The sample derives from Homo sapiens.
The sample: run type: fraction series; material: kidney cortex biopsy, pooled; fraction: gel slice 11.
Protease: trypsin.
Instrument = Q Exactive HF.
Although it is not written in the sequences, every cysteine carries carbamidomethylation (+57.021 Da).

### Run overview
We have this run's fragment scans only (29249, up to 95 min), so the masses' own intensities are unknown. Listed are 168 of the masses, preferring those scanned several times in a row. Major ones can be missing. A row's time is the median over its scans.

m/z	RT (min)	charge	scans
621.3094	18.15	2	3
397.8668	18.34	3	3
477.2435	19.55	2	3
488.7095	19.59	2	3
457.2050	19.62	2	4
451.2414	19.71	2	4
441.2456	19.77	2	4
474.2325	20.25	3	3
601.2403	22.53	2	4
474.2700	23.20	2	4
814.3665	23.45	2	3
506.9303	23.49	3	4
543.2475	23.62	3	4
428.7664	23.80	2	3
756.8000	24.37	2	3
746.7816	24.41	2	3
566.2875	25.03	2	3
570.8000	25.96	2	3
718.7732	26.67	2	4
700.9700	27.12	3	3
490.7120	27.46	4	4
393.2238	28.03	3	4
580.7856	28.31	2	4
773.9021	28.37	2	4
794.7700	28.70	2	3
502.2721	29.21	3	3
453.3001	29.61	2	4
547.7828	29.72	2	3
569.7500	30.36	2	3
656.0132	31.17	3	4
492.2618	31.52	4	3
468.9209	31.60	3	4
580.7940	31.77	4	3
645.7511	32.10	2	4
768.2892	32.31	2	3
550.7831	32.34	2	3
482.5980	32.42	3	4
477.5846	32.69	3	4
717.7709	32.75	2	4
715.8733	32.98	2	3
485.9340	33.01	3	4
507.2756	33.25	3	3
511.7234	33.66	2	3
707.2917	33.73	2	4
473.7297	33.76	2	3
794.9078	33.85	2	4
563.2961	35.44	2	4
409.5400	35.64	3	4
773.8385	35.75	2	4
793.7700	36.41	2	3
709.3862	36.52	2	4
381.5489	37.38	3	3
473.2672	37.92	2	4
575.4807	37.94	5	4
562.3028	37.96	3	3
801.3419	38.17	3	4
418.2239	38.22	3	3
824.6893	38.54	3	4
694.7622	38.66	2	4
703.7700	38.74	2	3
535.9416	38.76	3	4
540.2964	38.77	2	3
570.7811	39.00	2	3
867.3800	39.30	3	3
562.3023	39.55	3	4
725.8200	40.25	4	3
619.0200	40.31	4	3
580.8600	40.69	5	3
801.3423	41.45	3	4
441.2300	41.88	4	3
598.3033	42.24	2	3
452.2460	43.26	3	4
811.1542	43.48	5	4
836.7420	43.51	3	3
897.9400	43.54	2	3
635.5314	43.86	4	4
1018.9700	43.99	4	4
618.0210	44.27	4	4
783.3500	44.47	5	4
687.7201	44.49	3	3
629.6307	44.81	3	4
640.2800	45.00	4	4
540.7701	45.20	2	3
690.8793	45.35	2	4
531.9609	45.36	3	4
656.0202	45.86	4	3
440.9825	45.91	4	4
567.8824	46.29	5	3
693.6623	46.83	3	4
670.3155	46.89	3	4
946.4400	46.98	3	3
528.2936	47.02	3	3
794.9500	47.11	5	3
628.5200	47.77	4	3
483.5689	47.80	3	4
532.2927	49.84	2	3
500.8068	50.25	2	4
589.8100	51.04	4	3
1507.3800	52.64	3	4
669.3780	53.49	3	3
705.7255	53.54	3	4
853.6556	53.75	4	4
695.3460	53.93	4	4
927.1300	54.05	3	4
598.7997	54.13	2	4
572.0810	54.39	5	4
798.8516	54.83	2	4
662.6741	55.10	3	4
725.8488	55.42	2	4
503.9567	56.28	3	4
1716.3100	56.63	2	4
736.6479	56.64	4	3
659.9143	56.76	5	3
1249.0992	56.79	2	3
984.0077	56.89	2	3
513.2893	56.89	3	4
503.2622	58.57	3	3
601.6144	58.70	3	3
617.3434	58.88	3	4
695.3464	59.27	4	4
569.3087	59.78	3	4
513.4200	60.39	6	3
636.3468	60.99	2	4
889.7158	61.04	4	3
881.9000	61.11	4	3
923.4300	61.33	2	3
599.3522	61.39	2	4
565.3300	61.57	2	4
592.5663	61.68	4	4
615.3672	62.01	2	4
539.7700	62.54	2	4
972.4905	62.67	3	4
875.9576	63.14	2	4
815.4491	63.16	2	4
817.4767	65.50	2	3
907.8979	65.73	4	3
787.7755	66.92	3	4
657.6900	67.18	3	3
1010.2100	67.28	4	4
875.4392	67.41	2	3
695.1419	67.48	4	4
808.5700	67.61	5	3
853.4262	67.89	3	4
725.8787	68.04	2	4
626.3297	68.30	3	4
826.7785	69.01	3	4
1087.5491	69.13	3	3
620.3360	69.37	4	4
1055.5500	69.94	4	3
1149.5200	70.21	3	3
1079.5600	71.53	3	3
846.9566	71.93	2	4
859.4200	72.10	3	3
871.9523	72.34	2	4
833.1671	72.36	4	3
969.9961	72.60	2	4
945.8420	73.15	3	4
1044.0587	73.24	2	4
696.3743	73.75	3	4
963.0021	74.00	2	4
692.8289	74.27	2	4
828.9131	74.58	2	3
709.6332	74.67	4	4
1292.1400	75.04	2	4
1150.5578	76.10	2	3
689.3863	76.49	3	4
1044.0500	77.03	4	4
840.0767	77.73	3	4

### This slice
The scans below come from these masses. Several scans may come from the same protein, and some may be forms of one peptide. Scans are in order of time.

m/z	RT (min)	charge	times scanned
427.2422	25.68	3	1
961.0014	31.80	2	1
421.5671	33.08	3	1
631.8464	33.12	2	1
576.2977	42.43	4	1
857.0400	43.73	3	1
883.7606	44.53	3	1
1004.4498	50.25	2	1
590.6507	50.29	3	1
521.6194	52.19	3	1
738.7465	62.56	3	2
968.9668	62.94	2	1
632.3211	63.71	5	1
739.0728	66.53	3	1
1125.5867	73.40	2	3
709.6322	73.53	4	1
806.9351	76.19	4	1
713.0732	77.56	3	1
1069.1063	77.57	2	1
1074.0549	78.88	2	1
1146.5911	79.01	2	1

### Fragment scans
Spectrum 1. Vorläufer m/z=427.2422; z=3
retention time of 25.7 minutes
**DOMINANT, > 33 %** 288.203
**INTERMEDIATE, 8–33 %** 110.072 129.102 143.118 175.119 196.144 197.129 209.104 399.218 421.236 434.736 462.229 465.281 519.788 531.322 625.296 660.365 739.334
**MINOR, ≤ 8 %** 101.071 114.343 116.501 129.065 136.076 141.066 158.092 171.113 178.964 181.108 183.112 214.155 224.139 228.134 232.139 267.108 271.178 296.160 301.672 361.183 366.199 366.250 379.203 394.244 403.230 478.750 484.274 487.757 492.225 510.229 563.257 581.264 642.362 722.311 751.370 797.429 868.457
Top candidate: QLAVAHEKDIR
Estimated confidence: almost certain
Protein: Electron transfer flavoprotein-ubiquinone oxidoreductase, mitochondrial (ETFDH, Q16134)
Peak identities:
175.119	y1
288.203	y2
403.230	y3
531.322	y4
660.365	y5
797.429	y6
399.218	y6(2+)
868.457	y7
434.736	y7(2+)
484.274	y8(2+)
519.788	y9(2+)
158.092	y1-NH3
271.178	y2-NH3
642.362	y5-H2O
224.139	b2-H2O
296.160	b3-NH3
394.244	b4-H2O
465.281	b5-H2O
301.672	b6-H2O(2+)
366.199	b7-H2O(2+)
487.757	b9-H2O(2+)
101.071	a1
214.155	a2
421.236	precursor-H2O(3+)
143.118	internal-AV-CO
171.113	internal-AV
181.108	internal-AH-CO
209.104	internal-AH
267.108	internal-HE
510.229	internal-HEKD
110.072	Imm-H

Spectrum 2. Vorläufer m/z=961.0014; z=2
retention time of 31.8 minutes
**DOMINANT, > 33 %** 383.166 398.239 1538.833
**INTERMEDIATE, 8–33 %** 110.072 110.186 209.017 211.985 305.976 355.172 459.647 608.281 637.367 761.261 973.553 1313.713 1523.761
Top candidate: GSTHPQPGVSPPAAPAAPGPK
Estimated confidence: highly likely
Protein: Glutaminase kidney isoform, mitochondrial (GLS, O94925)
Peak identities:
398.239	y4
637.367	y7
973.553	y11
1313.713	y15
1538.833	y17
383.166	b4
608.281	b6
1523.761	b17
355.172	a4
110.072	Imm-H

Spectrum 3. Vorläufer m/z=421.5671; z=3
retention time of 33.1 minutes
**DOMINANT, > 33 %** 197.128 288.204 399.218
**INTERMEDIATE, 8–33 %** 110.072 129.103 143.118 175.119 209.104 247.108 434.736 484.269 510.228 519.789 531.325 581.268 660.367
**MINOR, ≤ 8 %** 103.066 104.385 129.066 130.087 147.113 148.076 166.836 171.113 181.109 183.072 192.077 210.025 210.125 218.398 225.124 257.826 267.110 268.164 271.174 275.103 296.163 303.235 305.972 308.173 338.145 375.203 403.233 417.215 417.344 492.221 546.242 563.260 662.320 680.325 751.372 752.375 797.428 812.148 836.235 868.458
Relative to scan 1, the neutral mass is about 17.03 Da lighter. The peaks in common include scan 1's y4, y5, y6, y6(2+), y7, y7(2+), y8(2+) and y9(2+).
Top candidate: [Gln->pyro-Glu]-QLAVAHEKDIR
Estimated confidence: almost certain
Protein: Electron transfer flavoprotein-ubiquinone oxidoreductase, mitochondrial (ETFDH, Q16134)
Peak identities:
175.119	y1
288.204	y2
403.233	y3
531.325	y4
660.367	y5
797.428	y6
399.218	y6(2+)
868.458	y7
434.736	y7(2+)
484.269	y8(2+)
519.789	y9(2+)
225.124	b2
296.163	b3
271.174	y2-NH3
197.128	a2
268.164	a3
143.118	internal-AV-CO
171.113	internal-AV
181.109	internal-AH-CO
209.104	internal-AH
267.110	internal-HE
308.173	internal-VAH
338.145	internal-AHE
510.228	internal-HEKD
110.072	Imm-H

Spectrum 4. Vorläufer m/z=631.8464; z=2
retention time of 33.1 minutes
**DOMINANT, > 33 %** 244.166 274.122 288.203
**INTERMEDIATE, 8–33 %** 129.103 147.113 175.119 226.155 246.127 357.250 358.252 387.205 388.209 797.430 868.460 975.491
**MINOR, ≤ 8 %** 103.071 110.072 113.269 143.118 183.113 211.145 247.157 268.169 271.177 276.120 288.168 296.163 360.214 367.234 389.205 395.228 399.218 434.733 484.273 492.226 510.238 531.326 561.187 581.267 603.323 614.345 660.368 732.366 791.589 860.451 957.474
The same neutral mass as scan 3, in a different charge state and at about the same time. The peaks in common include scan 3's y2, y4, y5, y6, y6(2+), y7, y7(2+) and y8(2+).
Top candidate: [Gln->pyro-Glu]-QLAVAHEKDIR
Estimated confidence: almost certain
Protein: Electron transfer flavoprotein-ubiquinone oxidoreductase, mitochondrial (ETFDH, Q16134)
Peak identities:
175.119	y1
288.203	y2
531.326	y4
660.368	y5
797.430	y6
399.218	y6(2+)
868.460	y7
434.733	y7(2+)
484.273	y8(2+)
296.163	b3
395.228	b4
603.323	b6
732.366	b7
860.451	b8
975.491	b9
271.177	y2-NH3
957.474	b9-H2O
268.169	a3
367.234	a4
110.072	Imm-H

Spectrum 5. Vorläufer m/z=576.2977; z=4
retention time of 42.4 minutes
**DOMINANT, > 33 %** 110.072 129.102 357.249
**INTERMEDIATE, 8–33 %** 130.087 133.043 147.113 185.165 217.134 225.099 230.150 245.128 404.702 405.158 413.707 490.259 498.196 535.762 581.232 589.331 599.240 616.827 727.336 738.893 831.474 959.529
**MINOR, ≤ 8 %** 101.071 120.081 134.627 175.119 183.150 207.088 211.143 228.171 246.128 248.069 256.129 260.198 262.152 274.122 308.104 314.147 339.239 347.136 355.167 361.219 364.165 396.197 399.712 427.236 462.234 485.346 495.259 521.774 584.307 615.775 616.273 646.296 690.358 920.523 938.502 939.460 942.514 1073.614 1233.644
Top candidate: HSTGDTKVPFCLQSCVKPLK
Estimated confidence: almost certain
Protein: Glutaminase kidney isoform, mitochondrial (GLS, O94925)
Peak identities:
147.113	y1
260.198	y2
357.249	y3
485.346	y4
831.474	y7
959.529	y8
616.827	y10(2+)
690.358	y11(2+)
738.893	y12(2+)
225.099	b2
498.196	b5
599.240	b6
727.336	b7
364.165	b7(2+)
413.707	b8(2+)
462.234	b9(2+)
535.762	b10(2+)
615.775	b11(2+)
129.102	y1-H2O
130.087	y1-NH3
339.239	y3-H2O
942.514	y8-NH3
207.088	b2-H2O
581.232	b6-H2O
355.167	b7-H2O(2+)
404.702	b8-H2O(2+)
183.150	internal-PL-CO
211.143	internal-PL
217.134	internal-PF-CO
228.171	internal-KV
230.150	internal-TK
245.128	internal-PF
246.128	internal-CL-CO
248.069	internal-SC
274.122	internal-CL
308.104	internal-FC
347.136	internal-SCV
405.158	internal-PFC
646.296	internal-PFCLQ
101.071	Imm-Q
110.072	Imm-H
120.081	Imm-F
133.043	Imm-C(cam)
616.273	b11(2+) M+1

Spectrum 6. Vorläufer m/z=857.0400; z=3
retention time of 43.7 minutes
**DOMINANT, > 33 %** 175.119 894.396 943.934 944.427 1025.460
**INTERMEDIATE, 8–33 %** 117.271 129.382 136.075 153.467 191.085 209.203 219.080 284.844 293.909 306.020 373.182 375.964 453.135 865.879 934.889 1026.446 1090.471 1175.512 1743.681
Top candidate: M[Oxidation]AGNEYVGFSNATFQSERESGDR selected as M+1
Estimated confidence: highly likely
Protein: Glutaminase kidney isoform, mitochondrial (GLS, O94925)
Peak identities:
175.119	y1
865.879	y15(2+)
894.396	y16(2+)
943.934	y17(2+)
1025.460	y18(2+)
1175.512	y21(2+)
219.080	b2
191.085	a2
373.182	internal-SER
136.075	Imm-Y
944.427	y17(2+) M+1

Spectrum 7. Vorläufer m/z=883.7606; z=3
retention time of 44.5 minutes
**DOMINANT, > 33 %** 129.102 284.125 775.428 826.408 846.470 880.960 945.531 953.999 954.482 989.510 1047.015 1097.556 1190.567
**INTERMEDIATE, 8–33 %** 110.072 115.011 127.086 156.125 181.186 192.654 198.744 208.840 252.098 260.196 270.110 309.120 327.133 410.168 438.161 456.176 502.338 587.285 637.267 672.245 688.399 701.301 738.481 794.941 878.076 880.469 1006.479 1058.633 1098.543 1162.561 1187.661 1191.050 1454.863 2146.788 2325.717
Top candidate: DGPGETDAFGNSEGKELVASGENKIK
Estimated confidence: almost certain
Protein: Glutaminase kidney isoform, mitochondrial (GLS, O94925)
Peak identities:
260.196	y2
502.338	y4
688.399	y6
775.428	y7
846.470	y8
945.531	y9
1058.633	y10
1187.661	y11
794.941	y15(2+)
880.469	y17(2+)
953.999	y18(2+)
989.510	y19(2+)
1047.015	y20(2+)
1097.556	y21(2+)
1190.567	y23(2+)
826.408	y24(3+)
270.110	b3
327.133	b4
456.176	b5
672.245	b7
129.102	y1-H2O
252.098	b3-H2O
309.120	b4-H2O
438.161	b5-H2O
878.076	precursor-NH3(3+)
284.125	internal-PGE

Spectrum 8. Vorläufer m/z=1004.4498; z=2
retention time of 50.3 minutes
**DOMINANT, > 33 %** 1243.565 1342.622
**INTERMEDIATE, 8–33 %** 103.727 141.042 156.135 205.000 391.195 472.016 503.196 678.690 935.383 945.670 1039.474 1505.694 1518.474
Top candidate: MAGNEYVGFSNATFQSER
Estimated confidence: highly likely
Protein: Glutaminase kidney isoform, mitochondrial (GLS, O94925)
Peak identities:
391.195	y3
1039.474	y9
1243.565	y11
1342.622	y12
1505.694	y13
503.196	b5

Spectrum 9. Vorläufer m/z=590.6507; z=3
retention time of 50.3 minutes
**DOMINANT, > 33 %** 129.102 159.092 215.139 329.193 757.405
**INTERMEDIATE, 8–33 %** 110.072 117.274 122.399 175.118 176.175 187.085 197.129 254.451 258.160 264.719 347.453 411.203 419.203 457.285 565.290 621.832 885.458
Top candidate: ELWVIDEKNWKPGR
Estimated confidence: highly likely
Protein: Electron transfer flavoprotein-ubiquinone oxidoreductase, mitochondrial (ETFDH, Q16134)
Peak identities:
175.118	y1
329.193	y3
457.285	y4
757.405	y6
565.290	y9(2+)
621.832	y10(2+)
411.203	b3-H2O
215.139	a2
159.092	Imm-W

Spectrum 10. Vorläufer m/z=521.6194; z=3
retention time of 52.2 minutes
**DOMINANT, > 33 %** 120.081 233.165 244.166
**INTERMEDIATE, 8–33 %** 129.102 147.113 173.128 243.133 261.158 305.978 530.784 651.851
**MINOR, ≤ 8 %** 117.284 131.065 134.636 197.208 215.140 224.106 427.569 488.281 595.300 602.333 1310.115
Top candidate: FLLEACKVNPFPK
Estimated confidence: almost certain
Protein: Glutaminase kidney isoform, mitochondrial (GLS, O94925)
Peak identities:
147.113	y1
244.166	y2
488.281	y4
602.333	y5
530.784	y9(2+)
595.300	y10(2+)
651.851	y11(2+)
261.158	b2
129.102	y1-H2O
233.165	a2
215.140	internal-LE-CO
243.133	internal-LE
120.081	Imm-F

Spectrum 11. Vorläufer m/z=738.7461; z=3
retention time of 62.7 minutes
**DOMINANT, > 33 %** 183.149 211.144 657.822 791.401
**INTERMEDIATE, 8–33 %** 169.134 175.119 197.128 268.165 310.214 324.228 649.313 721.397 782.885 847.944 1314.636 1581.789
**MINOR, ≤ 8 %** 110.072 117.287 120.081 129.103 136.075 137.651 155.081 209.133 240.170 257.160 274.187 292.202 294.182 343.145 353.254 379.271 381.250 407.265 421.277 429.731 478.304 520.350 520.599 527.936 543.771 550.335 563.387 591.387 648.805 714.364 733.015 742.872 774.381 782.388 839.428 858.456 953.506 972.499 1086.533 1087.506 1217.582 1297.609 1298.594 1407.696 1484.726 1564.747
Top candidate: IPVPILPGLPMNNHGNYIVR
Estimated confidence: almost certain
Protein: Electron transfer flavoprotein-ubiquinone oxidoreductase, mitochondrial (ETFDH, Q16134)
Peak identities:
175.119	y1
274.187	y2
550.335	y4
721.397	y6
858.456	y7
429.731	y7(2+)
972.499	y8
1086.533	y9
543.771	y9(2+)
1217.582	y10
1314.636	y11
657.822	y11(2+)
714.364	y12(2+)
1484.726	y13
742.872	y13(2+)
1581.789	y14
791.401	y14(2+)
847.944	y15(2+)
211.144	b2
310.214	b3
407.265	b4
520.350	b5
257.160	y2-NH3
1297.609	y11-NH3
649.313	y11-NH3(2+)
782.885	y14-NH3(2+)
839.428	y15-NH3(2+)
292.202	b3-H2O
183.149	a2
379.271	a4
155.081	internal-PG
169.134	internal-PV-CO
197.128	internal-PV
268.165	internal-LPG
294.182	internal-PVP
324.228	internal-PIL
343.145	internal-PMN
381.250	internal-ILPG
421.277	internal-PILP
478.304	internal-PILPG
591.387	internal-PILPGL
110.072	Imm-H
136.075	Imm-Y

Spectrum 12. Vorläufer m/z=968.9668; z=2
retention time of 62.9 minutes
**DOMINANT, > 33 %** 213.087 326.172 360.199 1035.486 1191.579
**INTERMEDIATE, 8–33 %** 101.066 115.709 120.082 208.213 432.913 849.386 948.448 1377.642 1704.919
Top candidate: unassigned

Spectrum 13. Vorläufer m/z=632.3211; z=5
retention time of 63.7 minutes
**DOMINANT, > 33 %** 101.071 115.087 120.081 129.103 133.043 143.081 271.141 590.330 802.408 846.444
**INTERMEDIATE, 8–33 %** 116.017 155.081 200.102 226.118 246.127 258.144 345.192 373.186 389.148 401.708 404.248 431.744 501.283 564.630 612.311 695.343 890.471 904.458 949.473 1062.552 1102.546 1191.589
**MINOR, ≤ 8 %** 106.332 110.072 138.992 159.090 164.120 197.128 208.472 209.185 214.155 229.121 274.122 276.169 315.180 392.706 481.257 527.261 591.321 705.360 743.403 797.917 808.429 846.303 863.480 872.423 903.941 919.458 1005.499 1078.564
Top candidate: AAQIGAHTLSGACLDPGAFKELFPDWKEK
Estimated confidence: almost certain
Protein: Electron transfer flavoprotein-ubiquinone oxidoreductase, mitochondrial (ETFDH, Q16134)
Peak identities:
404.248	y3
590.330	y4
705.360	y5
802.408	y6
401.708	y6(2+)
949.473	y7
1062.552	y8
1191.589	y9
797.917	y13(2+)
846.444	y14(2+)
564.630	y14(3+)
903.941	y15(2+)
143.081	b2
271.141	b3
863.480	b9
1078.564	b12
129.103	y1-H2O
258.144	y2-H2O
392.706	y6-H2O(2+)
115.087	a2
155.081	internal-PG
200.102	internal-AQ
226.118	internal-PGA
246.127	internal-CL-CO
274.122	internal-CL
276.169	internal-FK
315.180	internal-WK
373.186	internal-PGAF
389.148	internal-CLD
501.283	internal-PGAFK
527.261	internal-PDWK
101.071	Imm-Q
110.072	Imm-H
120.081	Imm-F
133.043	Imm-C(cam)
159.090	Imm-W

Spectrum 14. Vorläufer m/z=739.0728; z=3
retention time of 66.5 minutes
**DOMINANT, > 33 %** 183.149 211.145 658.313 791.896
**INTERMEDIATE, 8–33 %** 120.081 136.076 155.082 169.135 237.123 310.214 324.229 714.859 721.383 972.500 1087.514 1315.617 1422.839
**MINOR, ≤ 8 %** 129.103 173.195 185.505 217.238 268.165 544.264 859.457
Against scan 11, the neutral mass is about 0.98 Da heavier. Shared peaks include that scan's b2, b3 and y8. Moved by the same mass, divided by the ion's charge: that scan's y9 to 1087.514, y9(2+) to 544.264, y11 to 1315.617, y11(2+) to 658.313, y12(2+) to 714.859.
Top candidate: IPVPILPGLPMN[Deamidated]NHGNYIVR
Estimated confidence: highly likely
Protein: Electron transfer flavoprotein-ubiquinone oxidoreductase, mitochondrial (ETFDH, Q16134)
Peak identities:
972.500	y8
1087.514	y9
544.264	y9(2+)
1315.617	y11
658.313	y11(2+)
714.859	y12(2+)
791.896	y14(2+)
211.145	b2
310.214	b3
183.149	a2
155.082	internal-PG
268.165	internal-LPG
324.229	internal-PIL
136.076	Imm-Y

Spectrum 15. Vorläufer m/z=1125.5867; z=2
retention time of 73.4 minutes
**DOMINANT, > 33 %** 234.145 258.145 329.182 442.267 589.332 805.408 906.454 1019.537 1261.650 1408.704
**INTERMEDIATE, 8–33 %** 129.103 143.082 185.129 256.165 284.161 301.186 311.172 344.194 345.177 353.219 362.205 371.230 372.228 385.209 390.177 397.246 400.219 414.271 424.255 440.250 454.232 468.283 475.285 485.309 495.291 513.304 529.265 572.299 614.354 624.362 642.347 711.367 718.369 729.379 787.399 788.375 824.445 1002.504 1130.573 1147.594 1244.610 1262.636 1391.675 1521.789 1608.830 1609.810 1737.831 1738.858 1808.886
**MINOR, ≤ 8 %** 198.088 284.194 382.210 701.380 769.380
Top candidate: SGILAAESIFNQLTSENLQSK
Estimated confidence: almost certain
Protein: Electron transfer flavoprotein-ubiquinone oxidoreductase, mitochondrial (ETFDH, Q16134)
Peak identities:
234.145	y2
362.205	y3
475.285	y4
589.332	y5
718.369	y6
805.408	y7
906.454	y8
1019.537	y9
1147.594	y10
1261.650	y11
1408.704	y12
1521.789	y13
1608.830	y14
1808.886	y16
258.145	b3
371.230	b4
442.267	b5
513.304	b6
642.347	b7
729.379	b8
129.103	y1-H2O
344.194	y3-H2O
345.177	y3-NH3
572.299	y5-NH3
787.399	y7-H2O
788.375	y7-NH3
1002.504	y9-NH3
1130.573	y10-NH3
1244.610	y11-NH3
1391.675	y12-NH3
353.219	b4-H2O
424.255	b5-H2O
495.291	b6-H2O
711.367	b8-H2O
824.445	b9-H2O
414.271	a5
485.309	a6
614.354	a7
701.380	a8
143.082	internal-AA
185.129	internal-LA
256.165	internal-LAA
311.172	internal-LQS-H2O
329.182	internal-LQS
385.209	internal-LAAE
390.177	internal-FNQ

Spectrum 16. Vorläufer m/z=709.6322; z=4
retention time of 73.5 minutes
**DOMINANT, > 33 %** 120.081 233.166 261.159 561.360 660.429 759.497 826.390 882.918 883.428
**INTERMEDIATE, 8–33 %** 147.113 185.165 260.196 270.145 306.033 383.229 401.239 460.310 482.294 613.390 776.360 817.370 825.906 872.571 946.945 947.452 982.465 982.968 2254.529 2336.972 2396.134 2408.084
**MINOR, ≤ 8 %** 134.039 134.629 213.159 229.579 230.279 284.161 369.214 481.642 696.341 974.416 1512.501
Top candidate: LFLNEDDKPHNPMVNAGAIVVTSLIK
Estimated confidence: highly likely
Protein: Glutaminase kidney isoform, mitochondrial (GLS, O94925)
Peak identities:
147.113	y1
260.196	y2
460.310	y4
561.360	y5
660.429	y6
759.497	y7
872.571	y8
261.159	b2
776.360	b13(2+)
825.906	b14(2+)
882.918	b15(2+)
946.945	b17(2+)
982.465	b18(2+)
233.166	a2
185.165	internal-IV-CO
213.159	internal-IV
401.239	internal-VTSL
120.081	Imm-F
947.452	b17(2+) M+1

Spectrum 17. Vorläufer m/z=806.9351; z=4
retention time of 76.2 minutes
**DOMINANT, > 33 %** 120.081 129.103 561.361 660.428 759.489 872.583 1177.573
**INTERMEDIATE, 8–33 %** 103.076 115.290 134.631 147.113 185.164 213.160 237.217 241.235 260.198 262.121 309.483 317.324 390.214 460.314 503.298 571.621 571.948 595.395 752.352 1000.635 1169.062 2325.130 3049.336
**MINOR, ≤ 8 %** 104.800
Compared with scan 16, this peptide measures about 389.21 Da heavier. The peaks in common include that scan's y1, y2, y4, y5, y6, y7 and y8.
Top candidate: FNKLFLNEDDKPHNPMVNAGAIVVTSLIK
Estimated confidence: highly likely
Protein: Glutaminase kidney isoform, mitochondrial (GLS, O94925)
Peak identities:
147.113	y1
260.198	y2
460.314	y4
561.361	y5
660.428	y6
759.489	y7
872.583	y8
1000.635	y10
262.121	b2
390.214	b3
503.298	b4
571.621	b14(3+)
129.103	y1-H2O
185.164	internal-IV-CO
213.160	internal-IV
120.081	Imm-F

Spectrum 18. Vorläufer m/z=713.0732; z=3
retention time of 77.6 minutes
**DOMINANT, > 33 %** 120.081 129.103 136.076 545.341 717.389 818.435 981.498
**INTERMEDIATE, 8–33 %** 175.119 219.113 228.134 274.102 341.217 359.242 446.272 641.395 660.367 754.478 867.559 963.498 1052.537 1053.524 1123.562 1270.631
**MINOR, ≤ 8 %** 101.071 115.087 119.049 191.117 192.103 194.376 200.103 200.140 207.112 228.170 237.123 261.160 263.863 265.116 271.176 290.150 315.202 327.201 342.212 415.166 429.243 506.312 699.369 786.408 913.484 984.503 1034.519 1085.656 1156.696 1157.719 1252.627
Top candidate: VKSVINLLFAAYTGDVSALR
Estimated confidence: almost certain
Protein: Glutaminase kidney isoform, mitochondrial (GLS, O94925)
Peak identities:
175.119	y1
359.242	y3
446.272	y4
545.341	y5
660.367	y6
717.389	y7
818.435	y8
981.498	y9
1052.537	y10
1123.562	y11
1270.631	y12
228.170	b2
315.202	b3
641.395	b6
754.478	b7
867.559	b8
1085.656	b10
1156.696	b11
271.176	y2-NH3
342.212	y3-NH3
429.243	y4-NH3
699.369	y7-H2O
963.498	y9-H2O
1034.519	y10-H2O
1252.627	y12-H2O
191.117	internal-FA-CO
200.140	internal-IN-CO
219.113	internal-FA
228.134	internal-IN
237.123	internal-YT-CO
261.160	internal-LF
265.116	internal-YT
274.102	internal-TGD
290.150	internal-FAA
327.201	internal-VIN
341.217	internal-INL
120.081	Imm-F
136.076	Imm-Y

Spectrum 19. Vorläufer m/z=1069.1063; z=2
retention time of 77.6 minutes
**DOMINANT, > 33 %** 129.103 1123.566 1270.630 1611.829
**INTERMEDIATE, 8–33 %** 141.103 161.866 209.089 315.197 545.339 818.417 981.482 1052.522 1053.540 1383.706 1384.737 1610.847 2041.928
Same neutral mass as scan 18, at another charge and at about the same time. Shared peaks include that scan's b3, y5, y8, y9, y10, y11 and y12.
Top candidate: VKSVINLLFAAYTGDVSALR
Estimated confidence: highly likely
Protein: Glutaminase kidney isoform, mitochondrial (GLS, O94925)
Peak identities:
545.339	y5
818.417	y8
981.482	y9
1052.522	y10
1123.566	y11
1270.630	y12
1383.706	y13
1610.847	y15
315.197	b3

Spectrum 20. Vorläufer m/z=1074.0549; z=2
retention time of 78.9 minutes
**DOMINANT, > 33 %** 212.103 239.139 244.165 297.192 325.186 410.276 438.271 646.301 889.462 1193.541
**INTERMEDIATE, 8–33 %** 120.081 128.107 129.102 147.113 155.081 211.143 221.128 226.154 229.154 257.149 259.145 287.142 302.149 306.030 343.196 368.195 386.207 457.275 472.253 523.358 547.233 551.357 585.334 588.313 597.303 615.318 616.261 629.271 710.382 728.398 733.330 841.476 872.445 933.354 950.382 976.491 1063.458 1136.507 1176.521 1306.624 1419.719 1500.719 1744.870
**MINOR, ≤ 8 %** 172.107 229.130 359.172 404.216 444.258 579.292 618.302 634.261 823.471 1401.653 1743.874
Top candidate: [Acetyl]-LTFPGGLLIGCSPGFMNVPK
Estimated confidence: about even
Protein: Electron transfer flavoprotein-ubiquinone oxidoreductase, mitochondrial (ETFDH, Q16134), if the peptide is right
Peak identities:
147.113	y1
244.165	y2
457.275	y4
588.313	y5
889.462	y8
976.491	y9
1136.507	y10
1193.541	y11
1306.624	y12
1419.719	y13
1743.874	y17
872.445	y17(2+)
257.149	b2
404.216	b3
615.318	b6
728.398	b7
841.476	b8
129.102	y1-H2O
226.154	y2-H2O
1176.521	y11-NH3
239.139	b2-H2O
386.207	b3-H2O
597.303	b6-H2O
710.382	b7-H2O
823.471	b8-H2O
128.107	a1
229.154	a2
155.081	internal-PG
212.103	internal-PGG
302.149	internal-FPG
325.186	internal-PGGL
359.172	internal-FPGG
438.271	internal-PGGLL
547.233	internal-PGFMN
551.357	internal-PGGLLI
646.301	internal-PGFMNV
120.081	Imm-F
1744.870	y17 M+1

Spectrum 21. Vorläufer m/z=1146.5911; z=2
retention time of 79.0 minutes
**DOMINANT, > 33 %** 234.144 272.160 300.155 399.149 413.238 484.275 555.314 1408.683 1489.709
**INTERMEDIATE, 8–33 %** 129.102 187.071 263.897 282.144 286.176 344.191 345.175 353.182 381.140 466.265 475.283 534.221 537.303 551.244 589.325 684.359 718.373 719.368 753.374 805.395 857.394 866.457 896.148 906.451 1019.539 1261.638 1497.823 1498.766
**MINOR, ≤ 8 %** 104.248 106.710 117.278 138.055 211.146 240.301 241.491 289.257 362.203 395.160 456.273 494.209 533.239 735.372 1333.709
Relative to scan 15, the neutral mass is about 42.01 Da heavier. The peaks in common include scan 15's y3, y4, y5, y6, y7, y8, y9 and y11. Moved by the same mass: scan 15's b3 to 300.155, b4 to 413.238, b5 to 484.275, b6 to 555.314, b7 to 684.359.
Top candidate: [Acetyl]-SGILAAESIFNQLTSENLQSK
Estimated confidence: highly likely
Protein: Electron transfer flavoprotein-ubiquinone oxidoreductase, mitochondrial (ETFDH, Q16134)
Peak identities:
234.144	y2
362.203	y3
475.283	y4
589.325	y5
718.373	y6
805.395	y7
906.451	y8
1019.539	y9
1261.638	y11
187.071	b2
300.155	b3
413.238	b4
484.275	b5
555.314	b6
684.359	b7
129.102	y1-H2O
344.191	y3-H2O
345.175	y3-NH3
282.144	b3-H2O
466.265	b5-H2O
537.303	b6-H2O
753.374	b8-H2O
866.457	b9-H2O
272.160	a3

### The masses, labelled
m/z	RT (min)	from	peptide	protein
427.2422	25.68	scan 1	QLAVAHEKDIR	ETFDH
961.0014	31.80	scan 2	GSTHPQPGVSPPAAPAAPGPK	GLS
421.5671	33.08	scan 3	[Gln->pyro-Glu]-QLAVAHEKDIR	ETFDH
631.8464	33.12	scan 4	[Gln->pyro-Glu]-QLAVAHEKDIR	ETFDH
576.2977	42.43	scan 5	HSTGDTKVPFCLQSCVKPLK	GLS
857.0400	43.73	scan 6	M[Oxidation]AGNEYVGFSNATFQSERESGDR selected as M+1	GLS
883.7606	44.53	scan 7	DGPGETDAFGNSEGKELVASGENKIK	GLS
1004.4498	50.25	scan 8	MAGNEYVGFSNATFQSER	GLS
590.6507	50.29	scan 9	ELWVIDEKNWKPGR	ETFDH
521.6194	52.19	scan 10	FLLEACKVNPFPK	GLS
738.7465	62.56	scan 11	IPVPILPGLPMNNHGNYIVR	ETFDH
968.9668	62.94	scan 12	unknown	-
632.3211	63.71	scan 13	AAQIGAHTLSGACLDPGAFKELFPDWKEK	ETFDH
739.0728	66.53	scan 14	IPVPILPGLPMN[Deamidated]NHGNYIVR	ETFDH
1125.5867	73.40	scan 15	SGILAAESIFNQLTSENLQSK	ETFDH
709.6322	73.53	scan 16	LFLNEDDKPHNPMVNAGAIVVTSLIK	GLS
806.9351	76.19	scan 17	FNKLFLNEDDKPHNPMVNAGAIVVTSLIK	GLS
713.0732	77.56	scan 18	VKSVINLLFAAYTGDVSALR	GLS
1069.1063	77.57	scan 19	VKSVINLLFAAYTGDVSALR	GLS
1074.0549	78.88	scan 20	[Acetyl]-LTFPGGLLIGCSPGFMNVPK (only a guess)	ETFDH, if the peptide is right
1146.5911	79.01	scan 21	[Acetyl]-SGILAAESIFNQLTSENLQSK	ETFDH

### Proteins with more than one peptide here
- Scans 1, 3, 4, 9, 11, 13, 14, 15 and 21: 5 peptides of Electron transfer flavoprotein-ubiquinone oxidoreductase, mitochondrial (ETFDH, Q16134). These scans cover residues 89-99, 106-134, 156-175, 277-290 and 406-426 of its 617 residues. Scan 20 may belong here too.
- Scans 2, 5, 6, 7, 8, 10, 16, 17, 18 and 19: 9 peptides of Glutaminase kidney isoform, mitochondrial (GLS, O94925). These scans cover residues 86-132, 273-292, 318-346, 365-387, 551-570 and 604-616 of its 669 residues.